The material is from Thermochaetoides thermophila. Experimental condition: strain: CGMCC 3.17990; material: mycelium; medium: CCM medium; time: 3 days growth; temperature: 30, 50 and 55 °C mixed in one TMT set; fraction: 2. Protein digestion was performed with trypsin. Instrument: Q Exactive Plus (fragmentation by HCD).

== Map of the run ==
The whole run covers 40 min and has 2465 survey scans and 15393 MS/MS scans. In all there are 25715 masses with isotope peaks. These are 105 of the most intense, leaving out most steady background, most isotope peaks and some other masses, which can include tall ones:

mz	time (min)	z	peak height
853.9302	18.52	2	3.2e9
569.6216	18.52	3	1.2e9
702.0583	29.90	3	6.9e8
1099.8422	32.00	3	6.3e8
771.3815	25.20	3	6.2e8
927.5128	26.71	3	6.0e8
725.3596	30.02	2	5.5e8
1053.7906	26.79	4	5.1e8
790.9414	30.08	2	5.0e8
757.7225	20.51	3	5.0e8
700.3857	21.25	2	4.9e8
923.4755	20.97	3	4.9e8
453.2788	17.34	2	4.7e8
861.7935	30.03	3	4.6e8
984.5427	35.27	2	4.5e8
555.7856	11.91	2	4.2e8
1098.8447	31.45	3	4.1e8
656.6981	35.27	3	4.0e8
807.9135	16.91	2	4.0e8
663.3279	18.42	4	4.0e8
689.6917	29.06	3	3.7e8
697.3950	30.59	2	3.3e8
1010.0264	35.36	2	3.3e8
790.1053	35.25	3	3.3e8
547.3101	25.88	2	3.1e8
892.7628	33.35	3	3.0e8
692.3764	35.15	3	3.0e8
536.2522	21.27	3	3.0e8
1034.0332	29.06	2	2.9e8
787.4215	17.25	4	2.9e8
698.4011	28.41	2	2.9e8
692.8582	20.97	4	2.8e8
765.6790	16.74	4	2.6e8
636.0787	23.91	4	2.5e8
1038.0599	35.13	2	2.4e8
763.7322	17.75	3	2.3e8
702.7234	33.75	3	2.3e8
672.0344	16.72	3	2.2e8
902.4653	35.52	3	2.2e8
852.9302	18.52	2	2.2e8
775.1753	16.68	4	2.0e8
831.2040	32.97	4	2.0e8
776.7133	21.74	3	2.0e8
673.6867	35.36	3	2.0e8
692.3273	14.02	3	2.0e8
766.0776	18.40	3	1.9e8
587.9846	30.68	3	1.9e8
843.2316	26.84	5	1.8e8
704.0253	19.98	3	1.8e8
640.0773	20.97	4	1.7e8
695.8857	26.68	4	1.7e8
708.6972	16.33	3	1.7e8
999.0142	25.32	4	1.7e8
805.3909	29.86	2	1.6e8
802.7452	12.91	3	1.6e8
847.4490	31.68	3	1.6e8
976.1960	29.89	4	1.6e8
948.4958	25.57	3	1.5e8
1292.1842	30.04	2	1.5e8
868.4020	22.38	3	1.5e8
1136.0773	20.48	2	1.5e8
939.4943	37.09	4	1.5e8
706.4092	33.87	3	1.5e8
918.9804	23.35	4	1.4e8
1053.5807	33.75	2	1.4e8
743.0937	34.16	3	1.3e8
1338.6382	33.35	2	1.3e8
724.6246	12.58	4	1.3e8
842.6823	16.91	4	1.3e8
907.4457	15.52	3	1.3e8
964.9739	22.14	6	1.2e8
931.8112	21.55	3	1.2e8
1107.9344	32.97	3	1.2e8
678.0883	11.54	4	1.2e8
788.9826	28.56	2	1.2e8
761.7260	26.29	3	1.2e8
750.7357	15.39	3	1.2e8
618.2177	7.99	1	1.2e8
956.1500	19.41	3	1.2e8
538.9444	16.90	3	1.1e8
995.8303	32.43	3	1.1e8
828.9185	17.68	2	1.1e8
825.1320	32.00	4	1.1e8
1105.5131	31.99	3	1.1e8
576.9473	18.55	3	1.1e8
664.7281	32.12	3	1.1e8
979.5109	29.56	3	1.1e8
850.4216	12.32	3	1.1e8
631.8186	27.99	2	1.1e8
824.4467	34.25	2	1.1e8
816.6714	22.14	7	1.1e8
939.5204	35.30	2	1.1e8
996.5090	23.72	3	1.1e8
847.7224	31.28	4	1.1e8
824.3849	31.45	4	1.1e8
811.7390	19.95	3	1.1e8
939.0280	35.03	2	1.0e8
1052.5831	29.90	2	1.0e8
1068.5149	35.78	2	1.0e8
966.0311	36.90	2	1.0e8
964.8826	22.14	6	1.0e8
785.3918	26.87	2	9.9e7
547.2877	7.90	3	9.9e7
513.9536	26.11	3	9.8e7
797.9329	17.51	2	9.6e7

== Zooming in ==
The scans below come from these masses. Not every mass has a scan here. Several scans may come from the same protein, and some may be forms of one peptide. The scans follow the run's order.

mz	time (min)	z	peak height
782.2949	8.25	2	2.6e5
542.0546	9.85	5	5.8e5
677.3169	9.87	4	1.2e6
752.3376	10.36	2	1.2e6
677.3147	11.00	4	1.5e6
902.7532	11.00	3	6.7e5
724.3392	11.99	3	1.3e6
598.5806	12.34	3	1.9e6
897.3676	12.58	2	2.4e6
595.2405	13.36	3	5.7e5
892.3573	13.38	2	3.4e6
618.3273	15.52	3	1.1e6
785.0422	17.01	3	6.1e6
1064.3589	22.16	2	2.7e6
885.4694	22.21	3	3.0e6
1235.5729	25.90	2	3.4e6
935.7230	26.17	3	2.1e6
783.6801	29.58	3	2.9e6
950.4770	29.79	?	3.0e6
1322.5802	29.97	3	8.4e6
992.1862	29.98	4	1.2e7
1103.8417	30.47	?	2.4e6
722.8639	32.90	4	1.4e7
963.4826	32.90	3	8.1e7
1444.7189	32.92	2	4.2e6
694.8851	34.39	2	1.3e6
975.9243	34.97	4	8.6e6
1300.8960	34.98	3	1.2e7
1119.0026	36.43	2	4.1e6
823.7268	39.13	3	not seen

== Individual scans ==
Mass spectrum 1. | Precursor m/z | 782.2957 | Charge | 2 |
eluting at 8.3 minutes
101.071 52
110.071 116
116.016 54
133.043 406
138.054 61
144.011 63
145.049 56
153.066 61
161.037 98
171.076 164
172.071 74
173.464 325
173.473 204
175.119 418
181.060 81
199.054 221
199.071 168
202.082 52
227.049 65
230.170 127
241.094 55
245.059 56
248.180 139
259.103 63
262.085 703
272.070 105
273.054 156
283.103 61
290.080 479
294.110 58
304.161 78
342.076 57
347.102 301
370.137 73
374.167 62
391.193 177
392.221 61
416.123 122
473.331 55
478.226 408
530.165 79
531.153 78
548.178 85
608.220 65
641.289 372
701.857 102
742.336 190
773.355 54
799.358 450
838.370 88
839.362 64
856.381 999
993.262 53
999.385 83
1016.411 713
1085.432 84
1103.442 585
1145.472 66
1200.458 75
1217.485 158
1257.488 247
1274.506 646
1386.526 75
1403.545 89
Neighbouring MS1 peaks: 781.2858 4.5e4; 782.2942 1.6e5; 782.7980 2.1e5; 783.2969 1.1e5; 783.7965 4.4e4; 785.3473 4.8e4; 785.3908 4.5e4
What each peak is:
175.119 y1 +R
304.161 y2 +E
391.193 y3 +S
478.226 y4 +S
641.289 y5 +Y
742.336 y6 +T
799.358 y7 +G
856.381 y8 +G
1016.411 y9 +C(+57.02)
1103.442 y10 +S
1217.485 y11 +N
1274.506 y12 +G
1403.545 y13 +E
290.080 b2 +C(+57.02)E
347.102 b3 +G
548.178 b5 +NS
374.167 y3-NH3
838.370 y8-H2O
999.385 y9-NH3
1085.432 y10-H2O
1200.458 y11-NH3
1257.488 y12-NH3
1386.526 y13-NH3
272.070 b2-H2O
530.165 b5-H2O
531.153 b5-NH3
133.043 a1
262.085 a2
172.071 internal GN
202.082 internal NS
241.094 internal GNS-H2O
259.103 internal GNS
Candidates: {"C(+57.02)EGNSC(+57.02)GGTYSSER": "99%"}

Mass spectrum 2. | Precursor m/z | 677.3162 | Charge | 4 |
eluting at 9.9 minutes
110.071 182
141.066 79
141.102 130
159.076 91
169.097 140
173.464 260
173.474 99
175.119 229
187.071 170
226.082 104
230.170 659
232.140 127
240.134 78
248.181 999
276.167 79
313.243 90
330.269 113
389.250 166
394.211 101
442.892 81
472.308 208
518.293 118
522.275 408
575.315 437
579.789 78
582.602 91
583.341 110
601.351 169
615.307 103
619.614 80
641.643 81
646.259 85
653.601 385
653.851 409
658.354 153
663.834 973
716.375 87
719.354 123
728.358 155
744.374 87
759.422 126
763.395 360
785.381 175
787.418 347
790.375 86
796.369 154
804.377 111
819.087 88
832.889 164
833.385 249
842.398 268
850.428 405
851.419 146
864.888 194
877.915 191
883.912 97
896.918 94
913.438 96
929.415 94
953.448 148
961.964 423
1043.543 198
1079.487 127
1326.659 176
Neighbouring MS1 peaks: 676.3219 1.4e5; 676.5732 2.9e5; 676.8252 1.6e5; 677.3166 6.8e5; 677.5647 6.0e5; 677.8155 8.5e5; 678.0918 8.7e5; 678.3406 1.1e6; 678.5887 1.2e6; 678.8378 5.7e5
What each peak is:
175.119 y1 +R
276.167 y2 +T
389.250 y3 +I
518.293 y4 +E
575.315 y5 +G
763.395 y7 +ST
850.428 y8 +S
864.888 b14(2+)
619.614 b15(3+) +Q
658.354 y6-H2O
110.071 imm(H)
230.170 intact tag
Candidates: {"(+229.16)-M(+15.99)GDHC(+57.02)TSDRPTPAGQSSTGEITR": "90%"}

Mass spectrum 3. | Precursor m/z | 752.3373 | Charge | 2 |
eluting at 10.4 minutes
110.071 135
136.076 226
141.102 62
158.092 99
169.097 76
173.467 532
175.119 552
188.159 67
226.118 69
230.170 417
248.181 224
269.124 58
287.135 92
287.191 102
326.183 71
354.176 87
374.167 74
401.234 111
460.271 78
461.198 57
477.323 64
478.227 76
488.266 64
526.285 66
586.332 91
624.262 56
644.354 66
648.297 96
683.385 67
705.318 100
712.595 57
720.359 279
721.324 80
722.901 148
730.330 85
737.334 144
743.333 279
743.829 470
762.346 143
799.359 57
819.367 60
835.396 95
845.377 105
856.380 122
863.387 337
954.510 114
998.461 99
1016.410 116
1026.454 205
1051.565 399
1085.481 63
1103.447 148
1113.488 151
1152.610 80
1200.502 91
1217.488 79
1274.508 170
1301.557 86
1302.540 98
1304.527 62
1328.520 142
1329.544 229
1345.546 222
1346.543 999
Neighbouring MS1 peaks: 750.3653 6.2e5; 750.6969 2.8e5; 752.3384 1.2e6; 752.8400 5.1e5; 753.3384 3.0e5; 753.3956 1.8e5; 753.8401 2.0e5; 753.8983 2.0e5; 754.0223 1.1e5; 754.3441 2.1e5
Against scan 1, this peptide measures about 59.92 Da lighter. Recurring here: scan 1's y1, y4, y7, y8, y9, y10 and y11. Moved by the same mass: scan 1's b3 to 287.191 (b1 here), b5 to 488.266 (b3 here).
What each peak is:
175.119 y1 +R
478.227 y4 +SSE
799.359 y7 +GTY
856.380 y8 +G
1016.410 y9 +C(+57.02)
1103.447 y10 +S
1217.488 y11 +N
287.191 b1 +(+229.16)-G
401.234 b2 +N
488.266 b3 +S
648.297 b4 +C(+57.02)
705.318 b5 +G
762.346 b6 +G
863.387 b7 +T
1026.454 b8 +Y
1113.488 b9 +S
158.092 y1-NH3
287.135 y2-NH3
374.167 y3-NH3
461.198 y4-NH3
624.262 y5-NH3
845.377 b7-H2O
460.271 a3
835.396 a7
998.461 a8
743.333 parent-H2O(2+)
743.829 parent-NH3(2+)
136.076 imm(Y)
230.170 intact tag
Candidates: {"(+229.16)-GNSC(+57.02)GGTYSSER": "99%"}

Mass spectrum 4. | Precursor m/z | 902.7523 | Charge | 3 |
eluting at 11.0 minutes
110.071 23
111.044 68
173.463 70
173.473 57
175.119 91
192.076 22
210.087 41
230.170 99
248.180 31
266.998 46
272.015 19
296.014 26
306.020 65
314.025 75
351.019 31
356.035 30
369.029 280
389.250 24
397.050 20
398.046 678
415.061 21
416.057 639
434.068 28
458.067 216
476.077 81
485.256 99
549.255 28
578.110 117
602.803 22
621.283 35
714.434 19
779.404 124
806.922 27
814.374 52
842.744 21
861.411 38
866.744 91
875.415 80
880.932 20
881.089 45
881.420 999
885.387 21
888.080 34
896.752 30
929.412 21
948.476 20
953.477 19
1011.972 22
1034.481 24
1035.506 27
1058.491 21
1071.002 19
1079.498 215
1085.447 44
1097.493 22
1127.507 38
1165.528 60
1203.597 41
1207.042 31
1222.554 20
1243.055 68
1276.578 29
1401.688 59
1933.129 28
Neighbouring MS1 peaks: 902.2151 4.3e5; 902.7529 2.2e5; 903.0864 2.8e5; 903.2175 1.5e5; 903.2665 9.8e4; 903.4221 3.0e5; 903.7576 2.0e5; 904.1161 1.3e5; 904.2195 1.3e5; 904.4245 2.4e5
What each peak is:
175.119 y1 +R
389.250 y3 +IT
1035.506 y10
1203.597 y12 +PA
1401.688 y14 +PT
779.404 y15(2+) +R
1079.498 y20(2+)
1165.528 y22(2+) +GD
549.255 b3 +(+229.16)-M(+15.99)GD
485.256 b3-CH4SO
1085.447 b8-CH4SO
1207.042 b21-H2O(2+)
881.420 parent-CH4SO(3+)
896.752 parent-H2O(3+)
110.071 imm(H)
230.170 intact tag
Candidates: {"(+229.16)-M(+15.99)GDHC(+57.02)TSDRPTPAGQSSTGEITR": "90%"}

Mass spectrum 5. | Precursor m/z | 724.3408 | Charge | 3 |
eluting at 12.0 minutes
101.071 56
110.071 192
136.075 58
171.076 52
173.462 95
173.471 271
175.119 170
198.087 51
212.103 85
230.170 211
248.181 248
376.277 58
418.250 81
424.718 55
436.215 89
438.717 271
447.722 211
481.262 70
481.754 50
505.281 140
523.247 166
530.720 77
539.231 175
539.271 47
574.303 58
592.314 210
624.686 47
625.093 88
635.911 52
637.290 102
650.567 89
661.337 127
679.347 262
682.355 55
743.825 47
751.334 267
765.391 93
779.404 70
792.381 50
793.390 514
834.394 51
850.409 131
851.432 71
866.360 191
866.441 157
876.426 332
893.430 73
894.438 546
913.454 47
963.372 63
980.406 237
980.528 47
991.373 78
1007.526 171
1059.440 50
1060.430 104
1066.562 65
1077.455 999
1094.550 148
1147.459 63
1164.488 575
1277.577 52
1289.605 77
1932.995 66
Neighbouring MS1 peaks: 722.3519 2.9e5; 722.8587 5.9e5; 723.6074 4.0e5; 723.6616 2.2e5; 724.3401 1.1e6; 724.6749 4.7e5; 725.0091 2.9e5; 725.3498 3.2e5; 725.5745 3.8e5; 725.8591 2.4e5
What each peak is:
175.119 y1 +R
436.215 y4 +SSS
523.247 y5 +S
637.290 y6 +N
751.334 y7 +N
866.360 y8 +D
980.406 y9 +N
1077.455 y10 +P
539.231 y10(2+)
1164.488 y11 +S
1277.577 y12 +L
418.250 b2 +(+229.16)-ST
505.281 b3 +S
592.314 b4 +S
679.347 b5 +S
793.390 b6 +N
894.438 b7 +T
1007.526 b8 +L
1094.550 b9 +S
963.372 y9-NH3
1059.440 y10-H2O
1060.430 y10-NH3
530.720 y10-NH3(2+)
1147.459 y11-NH3
574.303 b4-H2O
661.337 b5-H2O
876.426 b7-H2O
765.391 a6
866.441 a7
1066.562 a9
212.103 internal PN
230.170 intact tag
Candidates: {"(+229.16)-STSSSNTLSPNDNNSSSSR": "99%"}

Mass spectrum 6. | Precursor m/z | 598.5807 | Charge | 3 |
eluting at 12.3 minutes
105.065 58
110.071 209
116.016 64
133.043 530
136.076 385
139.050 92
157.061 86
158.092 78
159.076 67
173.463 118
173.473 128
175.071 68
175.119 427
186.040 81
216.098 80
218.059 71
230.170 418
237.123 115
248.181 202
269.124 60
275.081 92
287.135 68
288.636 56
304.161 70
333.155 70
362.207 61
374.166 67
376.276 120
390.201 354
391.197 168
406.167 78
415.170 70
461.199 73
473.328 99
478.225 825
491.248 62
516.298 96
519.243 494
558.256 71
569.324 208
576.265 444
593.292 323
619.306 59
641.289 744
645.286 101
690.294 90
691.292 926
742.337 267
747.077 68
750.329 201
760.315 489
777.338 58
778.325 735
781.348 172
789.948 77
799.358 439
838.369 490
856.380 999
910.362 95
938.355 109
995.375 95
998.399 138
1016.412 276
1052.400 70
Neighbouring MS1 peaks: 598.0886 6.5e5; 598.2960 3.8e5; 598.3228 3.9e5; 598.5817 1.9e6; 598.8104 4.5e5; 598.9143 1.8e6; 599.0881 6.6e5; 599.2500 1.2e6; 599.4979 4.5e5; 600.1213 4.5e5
Against scan 1, the neutral mass is about 230.14 Da heavier. Shared peaks include that scan's y2, y3, y4, y5, y6, y7, y8 and y9. Moved by the same mass: that scan's b5 to 778.325.
What each peak is:
175.119 y1 +R
304.161 y2 +E
391.197 y3 +S
478.225 y4 +S
641.289 y5 +Y
742.337 y6 +T
799.358 y7 +G
856.380 y8 +G
1016.412 y9 +C(+57.02)
390.201 b1 +(+229.16)-C(+57.02)
519.243 b2 +E
576.265 b3 +G
691.292 b4 +N(+0.98)
778.325 b5 +S
938.355 b6 +C(+57.02)
995.375 b7 +G
1052.400 b8 +G
158.092 y1-NH3
287.135 y2-NH3
374.166 y3-NH3
461.199 y4-NH3
781.348 y7-H2O
838.369 y8-H2O
998.399 y9-H2O
558.256 b3-H2O
760.315 b5-H2O
362.207 a1
491.248 a2
750.329 a5
910.362 a6
157.061 internal SS-H2O
159.076 internal GT
175.071 internal SS
216.098 internal GGT
218.059 internal C(+57.02)G
275.081 internal C(+57.02)GG
133.043 imm(C(cam))
136.076 imm(Y)
230.170 intact tag
Candidates: {"(+229.16)-C(+57.02)EGN(+0.98)SC(+57.02)GGTYSSER": "99%"}

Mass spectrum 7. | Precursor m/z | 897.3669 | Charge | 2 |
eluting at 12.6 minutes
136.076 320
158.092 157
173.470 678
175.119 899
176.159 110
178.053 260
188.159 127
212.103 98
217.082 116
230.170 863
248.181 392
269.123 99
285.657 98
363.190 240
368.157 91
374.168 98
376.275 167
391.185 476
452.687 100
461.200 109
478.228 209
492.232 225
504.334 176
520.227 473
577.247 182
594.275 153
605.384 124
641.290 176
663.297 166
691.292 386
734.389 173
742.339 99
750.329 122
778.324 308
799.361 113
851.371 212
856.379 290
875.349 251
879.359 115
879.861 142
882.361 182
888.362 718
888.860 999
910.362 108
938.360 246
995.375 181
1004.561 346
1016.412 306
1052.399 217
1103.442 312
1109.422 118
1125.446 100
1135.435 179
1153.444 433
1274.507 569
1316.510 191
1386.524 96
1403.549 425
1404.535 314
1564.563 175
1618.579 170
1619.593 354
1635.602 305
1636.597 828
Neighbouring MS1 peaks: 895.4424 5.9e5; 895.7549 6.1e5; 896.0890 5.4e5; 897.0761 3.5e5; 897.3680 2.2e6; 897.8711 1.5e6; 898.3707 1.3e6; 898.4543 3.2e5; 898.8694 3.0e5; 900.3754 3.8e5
The same neutral mass and time as scan 6, whose b7, b8, y4, y5, y6, y7, y8 and y9 recur. So this is probably the same peptide, though this scan can't settle it alone.
What each peak is: no ion series assigned
Candidates: not identified

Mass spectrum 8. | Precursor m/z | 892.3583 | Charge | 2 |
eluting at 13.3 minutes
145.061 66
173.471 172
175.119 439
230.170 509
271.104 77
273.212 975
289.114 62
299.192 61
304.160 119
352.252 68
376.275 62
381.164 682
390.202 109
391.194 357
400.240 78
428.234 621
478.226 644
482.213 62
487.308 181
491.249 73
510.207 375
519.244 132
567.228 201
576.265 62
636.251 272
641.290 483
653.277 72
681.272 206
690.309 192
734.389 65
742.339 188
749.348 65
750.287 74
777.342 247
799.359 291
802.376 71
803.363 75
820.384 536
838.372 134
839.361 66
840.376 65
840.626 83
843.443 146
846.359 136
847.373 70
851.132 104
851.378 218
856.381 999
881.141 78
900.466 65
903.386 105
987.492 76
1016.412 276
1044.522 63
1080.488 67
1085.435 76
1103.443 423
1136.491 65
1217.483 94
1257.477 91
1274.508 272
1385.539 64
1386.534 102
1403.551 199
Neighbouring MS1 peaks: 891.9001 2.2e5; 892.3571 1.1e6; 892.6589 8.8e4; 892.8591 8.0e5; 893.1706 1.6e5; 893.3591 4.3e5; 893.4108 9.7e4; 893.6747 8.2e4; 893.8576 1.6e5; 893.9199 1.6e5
Relative to scan 1, this peptide measures about 220.13 Da heavier. Shared peaks include scan 1's y6, y7, y8, y9, y10, y11, y12 and y13. Shifted by that mass: scan 1's b2 to 510.207, b3 to 567.228.
What each peak is:
175.119 y1 +R
304.160 y2 +E
391.194 y3 +S
478.226 y4 +S
641.290 y5 +Y
742.339 y6 +T
799.359 y7 +G
856.381 y8 +G
1016.412 y9 +C(+57.02)
1103.443 y10 +S
1217.483 y11 +N
1274.508 y12 +G
1403.551 y13 +E
381.164 b1 +(+229.16)-C(+47.98)
510.207 b2 +E
567.228 b3 +G
681.272 b4 +N
838.372 y8-H2O
839.361 y8-NH3
1085.435 y10-H2O
1257.477 y12-NH3
1385.539 y13-H2O
1386.534 y13-NH3
750.287 b5-H2O
482.213 a2
653.277 a4
230.170 intact tag
Candidates: {"(+229.16)-C(+47.98)EGNSC(+57.02)GGTYSSER": "90%"}

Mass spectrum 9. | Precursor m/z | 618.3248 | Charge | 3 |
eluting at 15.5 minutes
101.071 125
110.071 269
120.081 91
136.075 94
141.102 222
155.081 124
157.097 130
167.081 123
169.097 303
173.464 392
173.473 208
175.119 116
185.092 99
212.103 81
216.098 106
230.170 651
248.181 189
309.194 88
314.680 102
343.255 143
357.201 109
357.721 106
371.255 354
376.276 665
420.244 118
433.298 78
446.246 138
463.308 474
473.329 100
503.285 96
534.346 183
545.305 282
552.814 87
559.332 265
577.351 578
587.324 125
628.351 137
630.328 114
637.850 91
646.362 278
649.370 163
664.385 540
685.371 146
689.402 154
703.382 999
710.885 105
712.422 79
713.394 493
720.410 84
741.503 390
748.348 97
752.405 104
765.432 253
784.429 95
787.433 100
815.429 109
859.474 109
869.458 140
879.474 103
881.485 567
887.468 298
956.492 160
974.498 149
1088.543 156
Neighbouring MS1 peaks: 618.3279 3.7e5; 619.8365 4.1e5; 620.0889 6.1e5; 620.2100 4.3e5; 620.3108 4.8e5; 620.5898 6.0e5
What each peak is:
376.276 y1 +K(+229.16)
463.308 y2 +S
577.351 y3 +N
664.385 y4 +S
765.432 y5 +T
879.474 y6 +N
343.255 b1 +(+229.16)-I
559.332 b3 +SE
646.362 b4 +S
703.382 b5 +G
887.468 b7 +PS
974.498 b8 +S
1088.543 b9 +N
628.351 b4-H2O
685.371 b5-H2O
869.458 b7-H2O
956.492 b8-H2O
859.474 a7
155.081 internal GP
157.097 internal PS-CO
167.081 internal PS-H2O
185.092 internal PS
216.098 internal NT
230.170 intact tag
Candidates: {"(+229.16)-ISESGPSSNTSNSK(+229.16)": "99%"}

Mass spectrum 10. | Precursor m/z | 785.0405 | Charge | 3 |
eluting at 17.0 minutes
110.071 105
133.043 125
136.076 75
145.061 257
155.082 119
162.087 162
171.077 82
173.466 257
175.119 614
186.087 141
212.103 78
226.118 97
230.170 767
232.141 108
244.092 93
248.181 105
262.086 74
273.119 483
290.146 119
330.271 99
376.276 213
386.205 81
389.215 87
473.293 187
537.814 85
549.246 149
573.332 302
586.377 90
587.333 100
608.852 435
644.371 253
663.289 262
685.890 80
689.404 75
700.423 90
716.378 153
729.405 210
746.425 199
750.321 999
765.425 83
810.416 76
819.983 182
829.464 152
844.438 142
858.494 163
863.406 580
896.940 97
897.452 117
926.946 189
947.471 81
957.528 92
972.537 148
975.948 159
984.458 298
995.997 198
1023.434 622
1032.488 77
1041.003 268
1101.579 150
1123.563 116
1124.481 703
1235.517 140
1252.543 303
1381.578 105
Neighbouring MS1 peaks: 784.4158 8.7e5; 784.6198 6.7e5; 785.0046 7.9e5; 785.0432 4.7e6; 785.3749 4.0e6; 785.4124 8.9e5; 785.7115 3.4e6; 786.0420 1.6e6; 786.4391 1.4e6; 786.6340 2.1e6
What each peak is:
175.119 y1 +R
290.146 y2 +D
389.215 y3 +V
549.246 y4 +C(+57.02)
663.289 y5 +N
750.321 y6 +S
863.406 y7 +L
1023.434 y8 +C(+57.02)
1124.481 y9 +T
1252.543 y10 +Q
1381.578 y11 +E
926.946 y13(2+) +K(+229.16)N
984.458 y14(2+) +D
1041.003 y15(2+) +L
145.061 b2 +SG
273.119 b3 +Q
386.205 b4 +L
858.494 b6 +DK(+229.16)
972.537 b7 +N
1101.579 b8 +E
1032.488 b16(2+)
1235.517 y10-NH3
975.948 y14-NH3(2+)
186.087 internal GQ
244.092 internal NE
262.086 internal TC(+57.02)
473.293 internal DK(+229.16)
586.377 internal LDK(+229.16)
587.333 internal DK(+229.16)N
700.423 internal LDK(+229.16)N
716.378 internal DK(+229.16)NE
729.405 internal K(+229.16)NEQ
133.043 imm(C(cam))
230.170 intact tag
Candidates: {"SGQLDK(+229.16)NEQTC(+57.02)LSNC(+57.02)VDR": "99%"}

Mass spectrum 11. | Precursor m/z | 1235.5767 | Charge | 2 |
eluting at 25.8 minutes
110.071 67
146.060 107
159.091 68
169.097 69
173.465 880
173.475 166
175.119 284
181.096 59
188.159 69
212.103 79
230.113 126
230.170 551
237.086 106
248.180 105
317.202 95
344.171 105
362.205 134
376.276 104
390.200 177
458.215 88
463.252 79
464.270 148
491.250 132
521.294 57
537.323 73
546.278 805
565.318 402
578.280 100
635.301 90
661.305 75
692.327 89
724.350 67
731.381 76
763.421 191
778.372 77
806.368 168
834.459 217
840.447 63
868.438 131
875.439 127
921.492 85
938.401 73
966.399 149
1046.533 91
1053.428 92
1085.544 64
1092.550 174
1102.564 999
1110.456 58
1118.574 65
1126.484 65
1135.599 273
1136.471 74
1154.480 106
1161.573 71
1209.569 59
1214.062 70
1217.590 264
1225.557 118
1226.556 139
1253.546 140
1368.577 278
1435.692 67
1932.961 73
What each peak is:
175.119 y1 +R
546.278 y4 +ANW
661.305 y5 +D
875.439 y7 +TI
1102.564 y10 +GAV
1217.590 y11 +N(+0.98)
390.200 b1 +(+229.16)-C(+57.02)
491.250 b2 +T
578.280 b3 +S
635.301 b4 +G
692.327 b5 +G
806.368 b6 +N
966.399 b7 +C(+57.02)
1053.428 b8 +S
1154.480 b9 +T
1253.546 b10 +V
1368.577 b11 +N(+0.98)
344.171 y2-NH3
458.215 y3-NH3
1085.544 y10-NH3
1136.471 b9-H2O
362.205 a1
463.252 a2
778.372 a6
938.401 a7
1126.484 a9
1225.557 a10
1226.556 parent-H2O(2+)
159.091 imm(W)
230.170 intact tag
Candidates: {"(+229.16)-C(+57.02)TSGGNC(+57.02)STVN(+0.98)GAVTIDANWR": "90%"}

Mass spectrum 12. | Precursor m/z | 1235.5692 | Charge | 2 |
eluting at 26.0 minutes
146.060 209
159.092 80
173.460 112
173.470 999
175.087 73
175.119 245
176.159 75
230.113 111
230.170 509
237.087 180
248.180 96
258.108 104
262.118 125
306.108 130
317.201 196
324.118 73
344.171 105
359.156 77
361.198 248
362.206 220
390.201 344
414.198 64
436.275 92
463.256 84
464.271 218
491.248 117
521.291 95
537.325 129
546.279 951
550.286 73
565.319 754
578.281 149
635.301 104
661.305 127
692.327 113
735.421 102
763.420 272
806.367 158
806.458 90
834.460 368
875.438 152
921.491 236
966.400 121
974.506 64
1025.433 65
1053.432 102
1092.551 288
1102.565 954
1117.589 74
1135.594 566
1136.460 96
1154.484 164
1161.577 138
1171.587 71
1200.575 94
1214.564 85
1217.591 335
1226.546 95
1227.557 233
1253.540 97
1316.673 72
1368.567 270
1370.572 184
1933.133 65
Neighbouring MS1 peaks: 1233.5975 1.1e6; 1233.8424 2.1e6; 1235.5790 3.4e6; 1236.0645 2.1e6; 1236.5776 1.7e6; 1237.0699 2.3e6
The same precursor as scan 11 and at about the same time. Recurring here: that scan's b10, b11, y1, y4, y5, y7, y10 and y11.
What each peak is:
175.119 y1 +R
361.198 y2 +W
546.279 y4 +AN
661.305 y5 +D
875.438 y7 +TI
974.506 y8 +V
1102.565 y10 +GA
1217.591 y11 +N(+0.98)
390.201 b1 +(+229.16)-C(+57.02)
491.248 b2 +T
578.281 b3 +S
635.301 b4 +G
692.327 b5 +G
806.367 b6 +N
966.400 b7 +C(+57.02)
1053.432 b8 +S
1154.484 b9 +T
1253.540 b10 +V
1368.567 b11 +N(+0.98)
344.171 y2-NH3
1200.575 y11-NH3
1136.460 b9-H2O
362.206 a1
463.256 a2
550.286 a3
1025.433 a8
414.198 internal IDAN
159.092 imm(W)
230.170 intact tag
Candidates: {"(+229.16)-C(+57.02)TSGGNC(+57.02)STVN(+0.98)GAVTIDANWR": "99%"}

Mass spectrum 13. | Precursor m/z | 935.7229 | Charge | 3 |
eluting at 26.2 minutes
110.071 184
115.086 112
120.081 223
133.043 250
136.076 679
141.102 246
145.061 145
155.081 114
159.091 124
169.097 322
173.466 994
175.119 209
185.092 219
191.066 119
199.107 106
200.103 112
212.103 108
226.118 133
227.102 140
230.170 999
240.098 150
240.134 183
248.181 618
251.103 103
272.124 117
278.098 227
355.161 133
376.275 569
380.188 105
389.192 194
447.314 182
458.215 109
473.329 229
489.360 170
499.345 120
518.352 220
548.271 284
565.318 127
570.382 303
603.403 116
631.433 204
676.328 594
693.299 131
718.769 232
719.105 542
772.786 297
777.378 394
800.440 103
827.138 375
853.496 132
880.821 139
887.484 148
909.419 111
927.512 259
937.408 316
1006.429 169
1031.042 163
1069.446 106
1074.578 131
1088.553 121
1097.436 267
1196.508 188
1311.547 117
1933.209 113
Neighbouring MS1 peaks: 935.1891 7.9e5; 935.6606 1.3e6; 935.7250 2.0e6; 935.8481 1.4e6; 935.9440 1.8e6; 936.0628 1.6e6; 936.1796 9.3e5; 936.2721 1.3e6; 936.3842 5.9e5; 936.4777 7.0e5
What each peak is:
191.066 y2 +GD
278.098 y3 +S
548.271 b3 +(+229.16)-SC(+57.02)A
676.328 b4 +Q
777.378 b5 +T
937.408 b6 +C(+57.02)
1097.436 b7 +C(+57.02)
1196.508 b8 +V
909.419 a6
1069.446 a7
272.124 internal VDG
133.043 imm(C(cam))
136.076 imm(Y)
230.170 intact tag
Candidates: {"(+229.16)-SC(+57.02)AQTC(+57.02)C(+57.02)VDGADYSSTYGITTSGD": "90%"}

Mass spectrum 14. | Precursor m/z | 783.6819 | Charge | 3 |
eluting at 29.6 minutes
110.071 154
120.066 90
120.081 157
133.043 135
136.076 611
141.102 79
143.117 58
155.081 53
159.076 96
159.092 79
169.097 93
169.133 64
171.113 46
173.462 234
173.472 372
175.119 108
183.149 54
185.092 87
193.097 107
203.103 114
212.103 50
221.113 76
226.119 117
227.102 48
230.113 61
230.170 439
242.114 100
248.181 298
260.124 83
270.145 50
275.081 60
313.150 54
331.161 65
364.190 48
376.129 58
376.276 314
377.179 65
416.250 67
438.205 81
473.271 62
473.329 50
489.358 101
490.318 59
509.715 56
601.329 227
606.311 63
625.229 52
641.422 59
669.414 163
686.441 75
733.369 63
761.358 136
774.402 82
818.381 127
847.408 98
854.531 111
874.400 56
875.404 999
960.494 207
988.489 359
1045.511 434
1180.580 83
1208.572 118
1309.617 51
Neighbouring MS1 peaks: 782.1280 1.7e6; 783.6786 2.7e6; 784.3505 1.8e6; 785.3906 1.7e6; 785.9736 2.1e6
What each peak is:
120.066 y1 +T
221.113 y2 +T
416.250 b1 +(+229.16)-W
473.271 b2 +G
601.329 b3 +Q
761.358 b4 +C(+57.02)
818.381 b5 +G
875.404 b6 +G
988.489 b7 +I
1045.511 b8 +G
1208.572 b9 +Y
1309.617 b10 +T
203.103 y2-H2O
260.124 y3-H2O
331.161 y4-H2O
733.369 a4
847.408 a6
960.494 a7
1180.580 a9
143.117 internal GI-CO
159.076 internal TG
171.113 internal GI
212.103 internal AGT-H2O
230.113 internal AGT
275.081 internal NC(+57.02)
376.129 internal C(+57.02)TN
133.043 imm(C(cam))
136.076 imm(Y)
159.092 imm(W)
230.170 intact tag
Candidates: {"(+229.16)-WGQC(+57.02)GGIGYTGC(+57.02)TNC(+57.02)VAGTT": "99%"}

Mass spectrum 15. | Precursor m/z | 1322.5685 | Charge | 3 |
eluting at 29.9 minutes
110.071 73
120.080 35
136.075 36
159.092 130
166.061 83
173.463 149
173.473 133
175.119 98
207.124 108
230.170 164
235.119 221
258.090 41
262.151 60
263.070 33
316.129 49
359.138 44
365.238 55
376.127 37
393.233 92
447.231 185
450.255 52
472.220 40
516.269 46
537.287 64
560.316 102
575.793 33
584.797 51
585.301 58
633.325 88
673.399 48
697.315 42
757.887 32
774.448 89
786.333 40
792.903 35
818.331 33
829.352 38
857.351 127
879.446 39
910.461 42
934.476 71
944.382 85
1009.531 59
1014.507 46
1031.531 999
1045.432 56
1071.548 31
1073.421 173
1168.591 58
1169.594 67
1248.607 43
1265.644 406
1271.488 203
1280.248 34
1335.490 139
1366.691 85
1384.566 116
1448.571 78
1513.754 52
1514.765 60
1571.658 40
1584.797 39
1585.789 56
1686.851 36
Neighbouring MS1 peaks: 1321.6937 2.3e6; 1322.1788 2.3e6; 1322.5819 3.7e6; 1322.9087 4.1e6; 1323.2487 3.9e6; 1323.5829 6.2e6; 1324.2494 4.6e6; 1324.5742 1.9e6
What each peak is:
175.119 y1 +R
262.151 y2 +S
447.231 y4 +GQ
560.316 y5 +I
673.399 y6 +I
774.448 y7 +T
934.476 y8 +C(+57.02)
1031.531 y9 +P
516.269 y9(2+)
1168.591 y10 +H
584.797 y10(2+)
1265.644 y11 +P
633.325 y11(2+)
1366.691 y12 +T
1513.754 y13 +F
1584.797 y14 +A
792.903 y14(2+)
393.233 b1 +(+229.16)-Y
450.255 b2 +G
537.287 b3 +S
697.315 b4 +C(+57.02)
857.351 b5 +C(+57.02)
944.382 b6 +S
1073.421 b7 +E
1335.490 b9 +M(+15.99)D
1448.571 b10 +I
1014.507 y9-NH3
575.793 y10-H2O(2+)
1248.607 y11-NH3
1271.488 b9-CH4SO
1384.566 b10-CH4SO
365.238 a1
829.352 a5
1045.432 a7
207.124 internal PH-CO
235.119 internal PH
258.090 internal PC(+57.02)
263.070 internal M(+15.99)D
316.129 internal WE
359.138 internal PC(+57.02)T
376.127 internal NNM(+15.99)
472.220 internal PC(+57.02)TI
110.071 imm(H)
120.080 imm(F)
136.075 imm(Y)
159.092 imm(W)
230.170 intact tag
585.301 y10(2+) M+1
1169.594 y10 M+1
1514.765 y13 M+1
1585.789 y14 M+1
Candidates: {"(+229.16)-YGSC(+57.02)C(+57.02)SEM(+15.99)DIWEANNM(+15.99)ATAFTPHPC(+57.02)TIIGQSR": "90%"}

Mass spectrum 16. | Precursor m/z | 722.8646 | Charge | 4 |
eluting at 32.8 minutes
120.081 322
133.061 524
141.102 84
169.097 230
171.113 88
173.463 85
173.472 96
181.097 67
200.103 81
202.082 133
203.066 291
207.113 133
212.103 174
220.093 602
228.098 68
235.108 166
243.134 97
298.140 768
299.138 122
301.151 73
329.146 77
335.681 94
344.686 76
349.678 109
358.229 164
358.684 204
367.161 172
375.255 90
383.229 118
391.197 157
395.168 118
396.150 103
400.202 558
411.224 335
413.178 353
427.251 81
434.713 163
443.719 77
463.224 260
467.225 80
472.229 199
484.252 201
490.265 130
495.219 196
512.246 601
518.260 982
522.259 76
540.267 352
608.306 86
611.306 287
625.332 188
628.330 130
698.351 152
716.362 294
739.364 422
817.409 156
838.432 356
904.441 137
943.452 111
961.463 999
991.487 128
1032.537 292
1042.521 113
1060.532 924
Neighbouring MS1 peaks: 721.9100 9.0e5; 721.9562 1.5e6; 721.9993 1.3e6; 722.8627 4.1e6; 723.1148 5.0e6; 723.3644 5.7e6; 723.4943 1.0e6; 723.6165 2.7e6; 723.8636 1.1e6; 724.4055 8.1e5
What each peak is:
133.061 y1 +N
220.093 y2 +S
367.161 y3 +F
991.487 y9
358.229 b2 +(+229.16)-GA
518.260 b3 +C(+57.02)
716.362 b5 +PT
817.409 b6 +T
904.441 b7 +S
961.463 b8 +G
1060.532 b9 +V
202.082 y2-H2O
203.066 y2-NH3
463.224 y4-NH3
698.351 b5-H2O
943.452 b8-H2O
1042.521 b9-H2O
490.265 a3
1032.537 a9
141.102 internal PA-CO
169.097 internal PA
200.103 internal AQ
207.113 internal FS-CO
212.103 internal PN
235.108 internal FS
243.134 internal EI
298.140 internal PAE
299.138 internal PNS
301.151 internal SNV
329.146 internal EAQ
411.224 internal PAEI
413.178 internal PNSN
512.246 internal PNSNV
540.267 internal PAEIE
611.306 internal PAEIEA
625.332 internal PNSNVI
120.081 imm(F)
Candidates: {"(+229.16)-GAC(+57.02)PTTSGVPAEIEAQVPNSNVIFSN": "90%"}

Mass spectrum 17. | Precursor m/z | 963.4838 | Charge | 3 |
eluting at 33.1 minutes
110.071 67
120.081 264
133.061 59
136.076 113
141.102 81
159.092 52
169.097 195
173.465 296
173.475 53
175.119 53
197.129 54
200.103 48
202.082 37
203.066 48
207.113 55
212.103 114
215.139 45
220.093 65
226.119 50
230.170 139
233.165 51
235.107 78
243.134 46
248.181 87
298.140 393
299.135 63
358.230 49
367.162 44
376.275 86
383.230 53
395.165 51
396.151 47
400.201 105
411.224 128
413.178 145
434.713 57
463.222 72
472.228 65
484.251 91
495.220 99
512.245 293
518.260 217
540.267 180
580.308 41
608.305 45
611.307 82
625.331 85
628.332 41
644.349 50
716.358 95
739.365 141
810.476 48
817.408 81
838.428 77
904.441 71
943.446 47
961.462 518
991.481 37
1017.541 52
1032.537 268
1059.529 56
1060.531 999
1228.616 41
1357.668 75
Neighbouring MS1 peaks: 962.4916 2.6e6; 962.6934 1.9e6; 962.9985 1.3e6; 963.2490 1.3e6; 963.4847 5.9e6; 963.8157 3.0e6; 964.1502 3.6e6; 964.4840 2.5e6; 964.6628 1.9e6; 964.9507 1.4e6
Same neutral mass as scan 16, in a different charge state and at about the same time. Recurring here: that scan's b6, b7, b8, b9, y1, y2, y3 and y9.
What each peak is:
133.061 y1 +N
220.093 y2 +S
367.162 y3 +F
991.481 y9
358.230 b2 +(+229.16)-GA
518.260 b3 +C(+57.02)
716.358 b5 +PT
817.408 b6 +T
904.441 b7 +S
961.462 b8 +G
1060.531 b9 +V
1228.616 b11 +PA
1357.668 b12 +E
202.082 y2-H2O
203.066 y2-NH3
463.222 y4-NH3
943.446 b8-H2O
1032.537 a9
298.140 internal PAE
299.135 internal PNS
411.224 internal PAEI
413.178 internal PNSN
512.245 internal PNSNV
540.267 internal PAEIE
611.307 internal PAEIEA
625.331 internal PNSNVI
120.081 imm(F)
230.170 intact tag
Candidates: {"(+229.16)-GAC(+57.02)PTTSGVPAEIEAQVPNSNVIFSN": "99%"}

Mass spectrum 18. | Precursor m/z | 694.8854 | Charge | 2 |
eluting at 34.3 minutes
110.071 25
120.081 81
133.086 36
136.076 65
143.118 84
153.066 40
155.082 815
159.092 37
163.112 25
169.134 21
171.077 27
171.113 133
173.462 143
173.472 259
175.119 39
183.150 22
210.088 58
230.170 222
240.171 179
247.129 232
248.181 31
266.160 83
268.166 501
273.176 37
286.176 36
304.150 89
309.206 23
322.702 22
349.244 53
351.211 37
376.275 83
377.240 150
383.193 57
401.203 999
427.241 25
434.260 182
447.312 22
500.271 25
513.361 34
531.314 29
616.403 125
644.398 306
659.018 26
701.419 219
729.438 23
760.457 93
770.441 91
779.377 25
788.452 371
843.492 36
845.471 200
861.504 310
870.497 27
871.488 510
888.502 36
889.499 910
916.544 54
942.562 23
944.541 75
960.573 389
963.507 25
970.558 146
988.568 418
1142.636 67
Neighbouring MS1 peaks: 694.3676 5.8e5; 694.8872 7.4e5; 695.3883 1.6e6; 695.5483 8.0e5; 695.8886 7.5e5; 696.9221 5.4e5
What each peak is:
247.129 y2 +LD
304.150 y3 +G
401.203 y4 +P
500.271 y5 +V
377.240 b1 +(+229.16)-F
434.260 b2 +G
531.314 b3 +P
644.398 b4 +I
701.419 b5 +G
788.452 b6 +S
889.499 b7 +T
988.568 b8 +V
1142.636 b10 +PG
383.193 y4-H2O
770.441 b6-H2O
871.488 b7-H2O
970.558 b8-H2O
349.244 a1
616.403 a4
760.457 a6
861.504 a7
960.573 a8
143.118 internal IG-CO
155.082 internal GP
171.113 internal IG
268.166 internal GPI
120.081 imm(F)
230.170 intact tag
Candidates: {"(+229.16)-FGPIGSTVPGLD": "99%"}

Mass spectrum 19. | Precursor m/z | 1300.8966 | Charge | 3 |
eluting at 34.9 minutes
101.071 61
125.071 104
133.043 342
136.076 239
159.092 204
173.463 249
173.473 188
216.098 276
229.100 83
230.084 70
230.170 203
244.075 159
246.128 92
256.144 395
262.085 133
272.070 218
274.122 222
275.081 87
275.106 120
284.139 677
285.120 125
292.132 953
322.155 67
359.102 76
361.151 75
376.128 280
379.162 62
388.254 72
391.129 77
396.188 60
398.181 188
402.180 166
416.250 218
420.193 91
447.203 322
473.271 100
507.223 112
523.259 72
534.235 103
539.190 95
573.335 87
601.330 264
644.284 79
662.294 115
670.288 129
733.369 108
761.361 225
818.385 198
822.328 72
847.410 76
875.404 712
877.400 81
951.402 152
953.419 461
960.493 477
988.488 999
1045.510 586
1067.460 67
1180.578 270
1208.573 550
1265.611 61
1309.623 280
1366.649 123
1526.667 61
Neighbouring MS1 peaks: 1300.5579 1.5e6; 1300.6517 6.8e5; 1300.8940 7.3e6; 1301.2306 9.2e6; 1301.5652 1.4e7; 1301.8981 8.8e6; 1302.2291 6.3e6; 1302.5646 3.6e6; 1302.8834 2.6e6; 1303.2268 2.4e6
Compared with scan 14, the neutral mass is about 1551.64 Da heavier. The peaks in common include that scan's b3, b4, b5, b6, b7, b8, b9 and b10.
What each peak is:
292.132 y2 +C(+57.02)L
420.193 y3 +Q
507.223 y4 +S
670.288 y5 +Y
953.419 y7 +PW
1067.460 y8 +N
416.250 b1 +(+229.16)-W
473.271 b2 +G
601.330 b3 +Q
761.361 b4 +C(+57.02)
818.385 b5 +G
875.404 b6 +G
988.488 b7 +I
1045.510 b8 +G
1208.573 b9 +Y
1309.623 b10 +T
1366.649 b11 +G
1526.667 b12 +C(+57.02)
274.122 y2-H2O
402.180 y3-H2O
388.254 a1
573.335 a3
733.369 a4
847.410 a6
960.493 a7
1180.578 a9
216.098 internal TN
244.075 internal C(+57.02)T-H2O
256.144 internal PW-CO
262.085 internal C(+57.02)T
275.081 internal NC(+57.02)
284.139 internal PW
361.151 internal YSQ-H2O
376.128 internal C(+57.02)TN
379.162 internal YSQ
391.129 internal C(+57.02)TE
398.181 internal NPW
447.203 internal PWY
534.235 internal PWYS
539.190 internal YSQC(+57.02)
662.294 internal PWYSQ
822.328 internal PWYSQC(+57.02)
101.071 imm(Q)
133.043 imm(C(cam))
136.076 imm(Y)
159.092 imm(W)
230.170 intact tag
Candidates: {"(+229.16)-WGQC(+57.02)GGIGYTGC(+57.02)TNC(+57.02)VAGTTC(+57.02)TELNPWYSQC(+57.02)L": "99%"}

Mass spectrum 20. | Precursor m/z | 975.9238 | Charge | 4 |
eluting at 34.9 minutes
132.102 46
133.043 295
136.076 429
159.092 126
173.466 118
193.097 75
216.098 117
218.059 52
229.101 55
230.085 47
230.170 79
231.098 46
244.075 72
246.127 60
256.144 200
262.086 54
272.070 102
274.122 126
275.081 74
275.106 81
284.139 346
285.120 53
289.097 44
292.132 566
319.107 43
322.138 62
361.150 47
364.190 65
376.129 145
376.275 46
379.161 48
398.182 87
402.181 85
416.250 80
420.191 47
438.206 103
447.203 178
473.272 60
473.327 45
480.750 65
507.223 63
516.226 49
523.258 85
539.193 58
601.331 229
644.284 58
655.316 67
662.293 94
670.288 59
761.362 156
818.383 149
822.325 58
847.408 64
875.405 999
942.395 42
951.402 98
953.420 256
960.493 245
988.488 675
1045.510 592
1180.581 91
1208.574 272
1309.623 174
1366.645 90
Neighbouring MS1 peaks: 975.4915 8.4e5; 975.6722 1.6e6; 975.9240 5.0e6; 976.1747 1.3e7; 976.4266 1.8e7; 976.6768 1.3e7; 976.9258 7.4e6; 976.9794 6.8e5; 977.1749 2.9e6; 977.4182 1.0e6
Same neutral mass as scan 19, in a different charge state and at about the same time. Recurring here: scan 19's b9, b10, b11, y2, y3, y4, y5 and y7.
What each peak is:
132.102 y1 +L
292.132 y2 +C(+57.02)
420.191 y3 +Q
507.223 y4 +S
670.288 y5 +Y
953.420 y7 +PW
416.250 b1 +(+229.16)-W
473.272 b2 +G
601.331 b3 +Q
761.362 b4 +C(+57.02)
818.383 b5 +G
875.405 b6 +G
988.488 b7 +I
1045.510 b8 +G
1208.574 b9 +Y
1309.623 b10 +T
1366.645 b11 +G
274.122 y2-H2O
402.181 y3-H2O
847.408 a6
960.493 a7
1180.581 a9
216.098 internal TN
218.059 internal C(+57.02)G
231.098 internal TE
244.075 internal C(+57.02)T-H2O
256.144 internal PW-CO
262.086 internal C(+57.02)T
275.081 internal NC(+57.02)
284.139 internal PW
289.097 internal QC(+57.02)
319.107 internal TGC(+57.02)
322.138 internal GYT
361.150 internal YSQ-H2O
376.129 internal C(+57.02)TN
379.161 internal YSQ
398.182 internal NPW
447.203 internal PWY
539.193 internal YSQC(+57.02)
662.293 internal PWYSQ
822.325 internal PWYSQC(+57.02)
133.043 imm(C(cam))
136.076 imm(Y)
159.092 imm(W)
230.170 intact tag
Candidates: {"(+229.16)-WGQC(+57.02)GGIGYTGC(+57.02)TNC(+57.02)VAGTTC(+57.02)TELNPWYSQC(+57.02)L": "99%"}

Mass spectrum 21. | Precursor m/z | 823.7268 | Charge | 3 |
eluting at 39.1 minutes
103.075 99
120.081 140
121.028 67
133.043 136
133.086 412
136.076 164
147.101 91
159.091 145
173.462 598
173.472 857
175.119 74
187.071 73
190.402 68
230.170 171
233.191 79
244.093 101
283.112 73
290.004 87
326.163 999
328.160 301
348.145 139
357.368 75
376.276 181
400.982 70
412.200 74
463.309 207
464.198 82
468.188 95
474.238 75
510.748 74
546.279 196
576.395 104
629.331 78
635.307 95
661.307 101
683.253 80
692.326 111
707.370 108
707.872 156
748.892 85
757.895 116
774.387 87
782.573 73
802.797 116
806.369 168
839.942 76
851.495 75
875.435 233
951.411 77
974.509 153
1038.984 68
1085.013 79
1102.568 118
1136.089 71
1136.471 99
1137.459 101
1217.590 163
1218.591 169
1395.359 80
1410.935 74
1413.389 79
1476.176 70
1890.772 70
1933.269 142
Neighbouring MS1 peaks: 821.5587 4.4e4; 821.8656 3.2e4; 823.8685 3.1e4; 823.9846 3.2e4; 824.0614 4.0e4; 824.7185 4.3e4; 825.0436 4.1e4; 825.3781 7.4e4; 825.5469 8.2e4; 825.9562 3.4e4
Compared with scan 12, the neutral mass is about 0.97 Da lighter. The peaks in common include that scan's b5, b6, y1, y4, y5, y7, y8 and y10.
What each peak is:
175.119 y1 +R
546.279 y4 +ANW
661.307 y5 +D
774.387 y6 +I
875.435 y7 +T
974.509 y8 +V
1102.568 y10 +GA
635.307 b4
692.326 b5 +G
806.369 b6 +N
1136.471 b9-H2O
1137.459 b9-NH3
133.043 imm(C(cam))
159.091 imm(W)
230.170 intact tag
Candidates: {"(+229.16)-C(+57.02)TSGGNC(+57.02)STVNGAVTIDANWR": "90%"}

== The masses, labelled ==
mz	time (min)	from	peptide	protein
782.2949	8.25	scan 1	C(+57.02)EGNSC(+57.02)GGTYSSER	Glucanase (G0S477)
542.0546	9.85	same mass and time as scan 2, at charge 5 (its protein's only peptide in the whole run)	(+229.16)-M(+15.99)GDHC(+57.02)TSDRPTPAGQSSTGEITR	Dienelactone hydrolase domain-containing protein (G0SDD7) (rests on one peptide)
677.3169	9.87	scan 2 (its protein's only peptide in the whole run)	(+229.16)-M(+15.99)GDHC(+57.02)TSDRPTPAGQSSTGEITR	Dienelactone hydrolase domain-containing protein (G0SDD7) (rests on one peptide)
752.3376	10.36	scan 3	(+229.16)-GNSC(+57.02)GGTYSSER	Glucanase (G0S477)
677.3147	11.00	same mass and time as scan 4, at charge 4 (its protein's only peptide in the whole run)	(+229.16)-M(+15.99)GDHC(+57.02)TSDRPTPAGQSSTGEITR	Dienelactone hydrolase domain-containing protein (G0SDD7) (rests on one peptide)
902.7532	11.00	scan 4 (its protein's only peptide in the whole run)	(+229.16)-M(+15.99)GDHC(+57.02)TSDRPTPAGQSSTGEITR	Dienelactone hydrolase domain-containing protein (G0SDD7) (rests on one peptide)
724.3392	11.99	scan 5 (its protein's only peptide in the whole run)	(+229.16)-STSSSNTLSPNDNNSSSSR	RING-type E3 ubiquitin transferase (G0S8I3) (rests on one peptide)
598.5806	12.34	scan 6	(+229.16)-C(+57.02)EGN(+0.98)SC(+57.02)GGTYSSER	Glucanase (G0S477)
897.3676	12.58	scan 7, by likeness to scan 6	(+229.16)-C(+57.02)EGN(+0.98)SC(+57.02)GGTYSSER	Glucanase (G0S477)
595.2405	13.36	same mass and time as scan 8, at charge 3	(+229.16)-C(+47.98)EGNSC(+57.02)GGTYSSER	Glucanase (G0S477)
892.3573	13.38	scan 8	(+229.16)-C(+47.98)EGNSC(+57.02)GGTYSSER	Glucanase (G0S477)
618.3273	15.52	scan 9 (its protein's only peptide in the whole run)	(+229.16)-ISESGPSSNTSNSK(+229.16)	Putative exocyst complex component sec10 protein (G0SEU6) (rests on one peptide)
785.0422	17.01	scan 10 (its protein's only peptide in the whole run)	SGQLDK(+229.16)NEQTC(+57.02)LSNC(+57.02)VDR	Mitochondrial import inner membrane translocase subunit (G0S506) (rests on one peptide)
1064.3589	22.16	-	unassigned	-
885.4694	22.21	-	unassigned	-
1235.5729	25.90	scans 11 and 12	(+229.16)-C(+57.02)TSGGNC(+57.02)STVN(+0.98)GAVTIDANWR	Glucanase (G0S477)
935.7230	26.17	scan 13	(+229.16)-SC(+57.02)AQTC(+57.02)C(+57.02)VDGADYSSTYGITTSGD	Glucanase (G0S477)
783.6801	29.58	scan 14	(+229.16)-WGQC(+57.02)GGIGYTGC(+57.02)TNC(+57.02)VAGTT	Glucanase (G0S477)
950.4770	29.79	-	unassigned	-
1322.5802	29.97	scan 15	(+229.16)-YGSC(+57.02)C(+57.02)SEM(+15.99)DIWEANNM(+15.99)ATAFTPHPC(+57.02)TIIGQSR	Glucanase (G0S477)
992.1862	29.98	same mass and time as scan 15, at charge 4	(+229.16)-YGSC(+57.02)C(+57.02)SEM(+15.99)DIWEANNM(+15.99)ATAFTPHPC(+57.02)TIIGQSR	Glucanase (G0S477)
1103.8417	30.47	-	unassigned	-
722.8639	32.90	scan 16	(+229.16)-GAC(+57.02)PTTSGVPAEIEAQVPNSNVIFSN	Glucanase (G0S477)
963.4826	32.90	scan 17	(+229.16)-GAC(+57.02)PTTSGVPAEIEAQVPNSNVIFSN	Glucanase (G0S477)
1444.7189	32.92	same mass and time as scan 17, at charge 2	(+229.16)-GAC(+57.02)PTTSGVPAEIEAQVPNSNVIFSN	Glucanase (G0S477)
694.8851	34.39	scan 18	(+229.16)-FGPIGSTVPGLD	Glucanase (G0S477)
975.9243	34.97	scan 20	(+229.16)-WGQC(+57.02)GGIGYTGC(+57.02)TNC(+57.02)VAGTTC(+57.02)TELNPWYSQC(+57.02)L	Glucanase (G0S477)
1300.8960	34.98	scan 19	(+229.16)-WGQC(+57.02)GGIGYTGC(+57.02)TNC(+57.02)VAGTTC(+57.02)TELNPWYSQC(+57.02)L	Glucanase (G0S477)
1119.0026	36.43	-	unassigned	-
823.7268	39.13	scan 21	(+229.16)-C(+57.02)TSGGNC(+57.02)STVNGAVTIDANWR	Glucanase (G0S477)

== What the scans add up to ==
- Scans 1, 3, 6, 8, 11, 12, 13, 14, 15, 16, 17, 18, 19, 20 and 21: 9 peptides of Glucanase (CTHT_0031000, G0S477, Chaetomium thermophilum). These scans cover residues 37-57, 84-107, 225-270, 417-442, 445-456 and 499-530 of its 530 residues.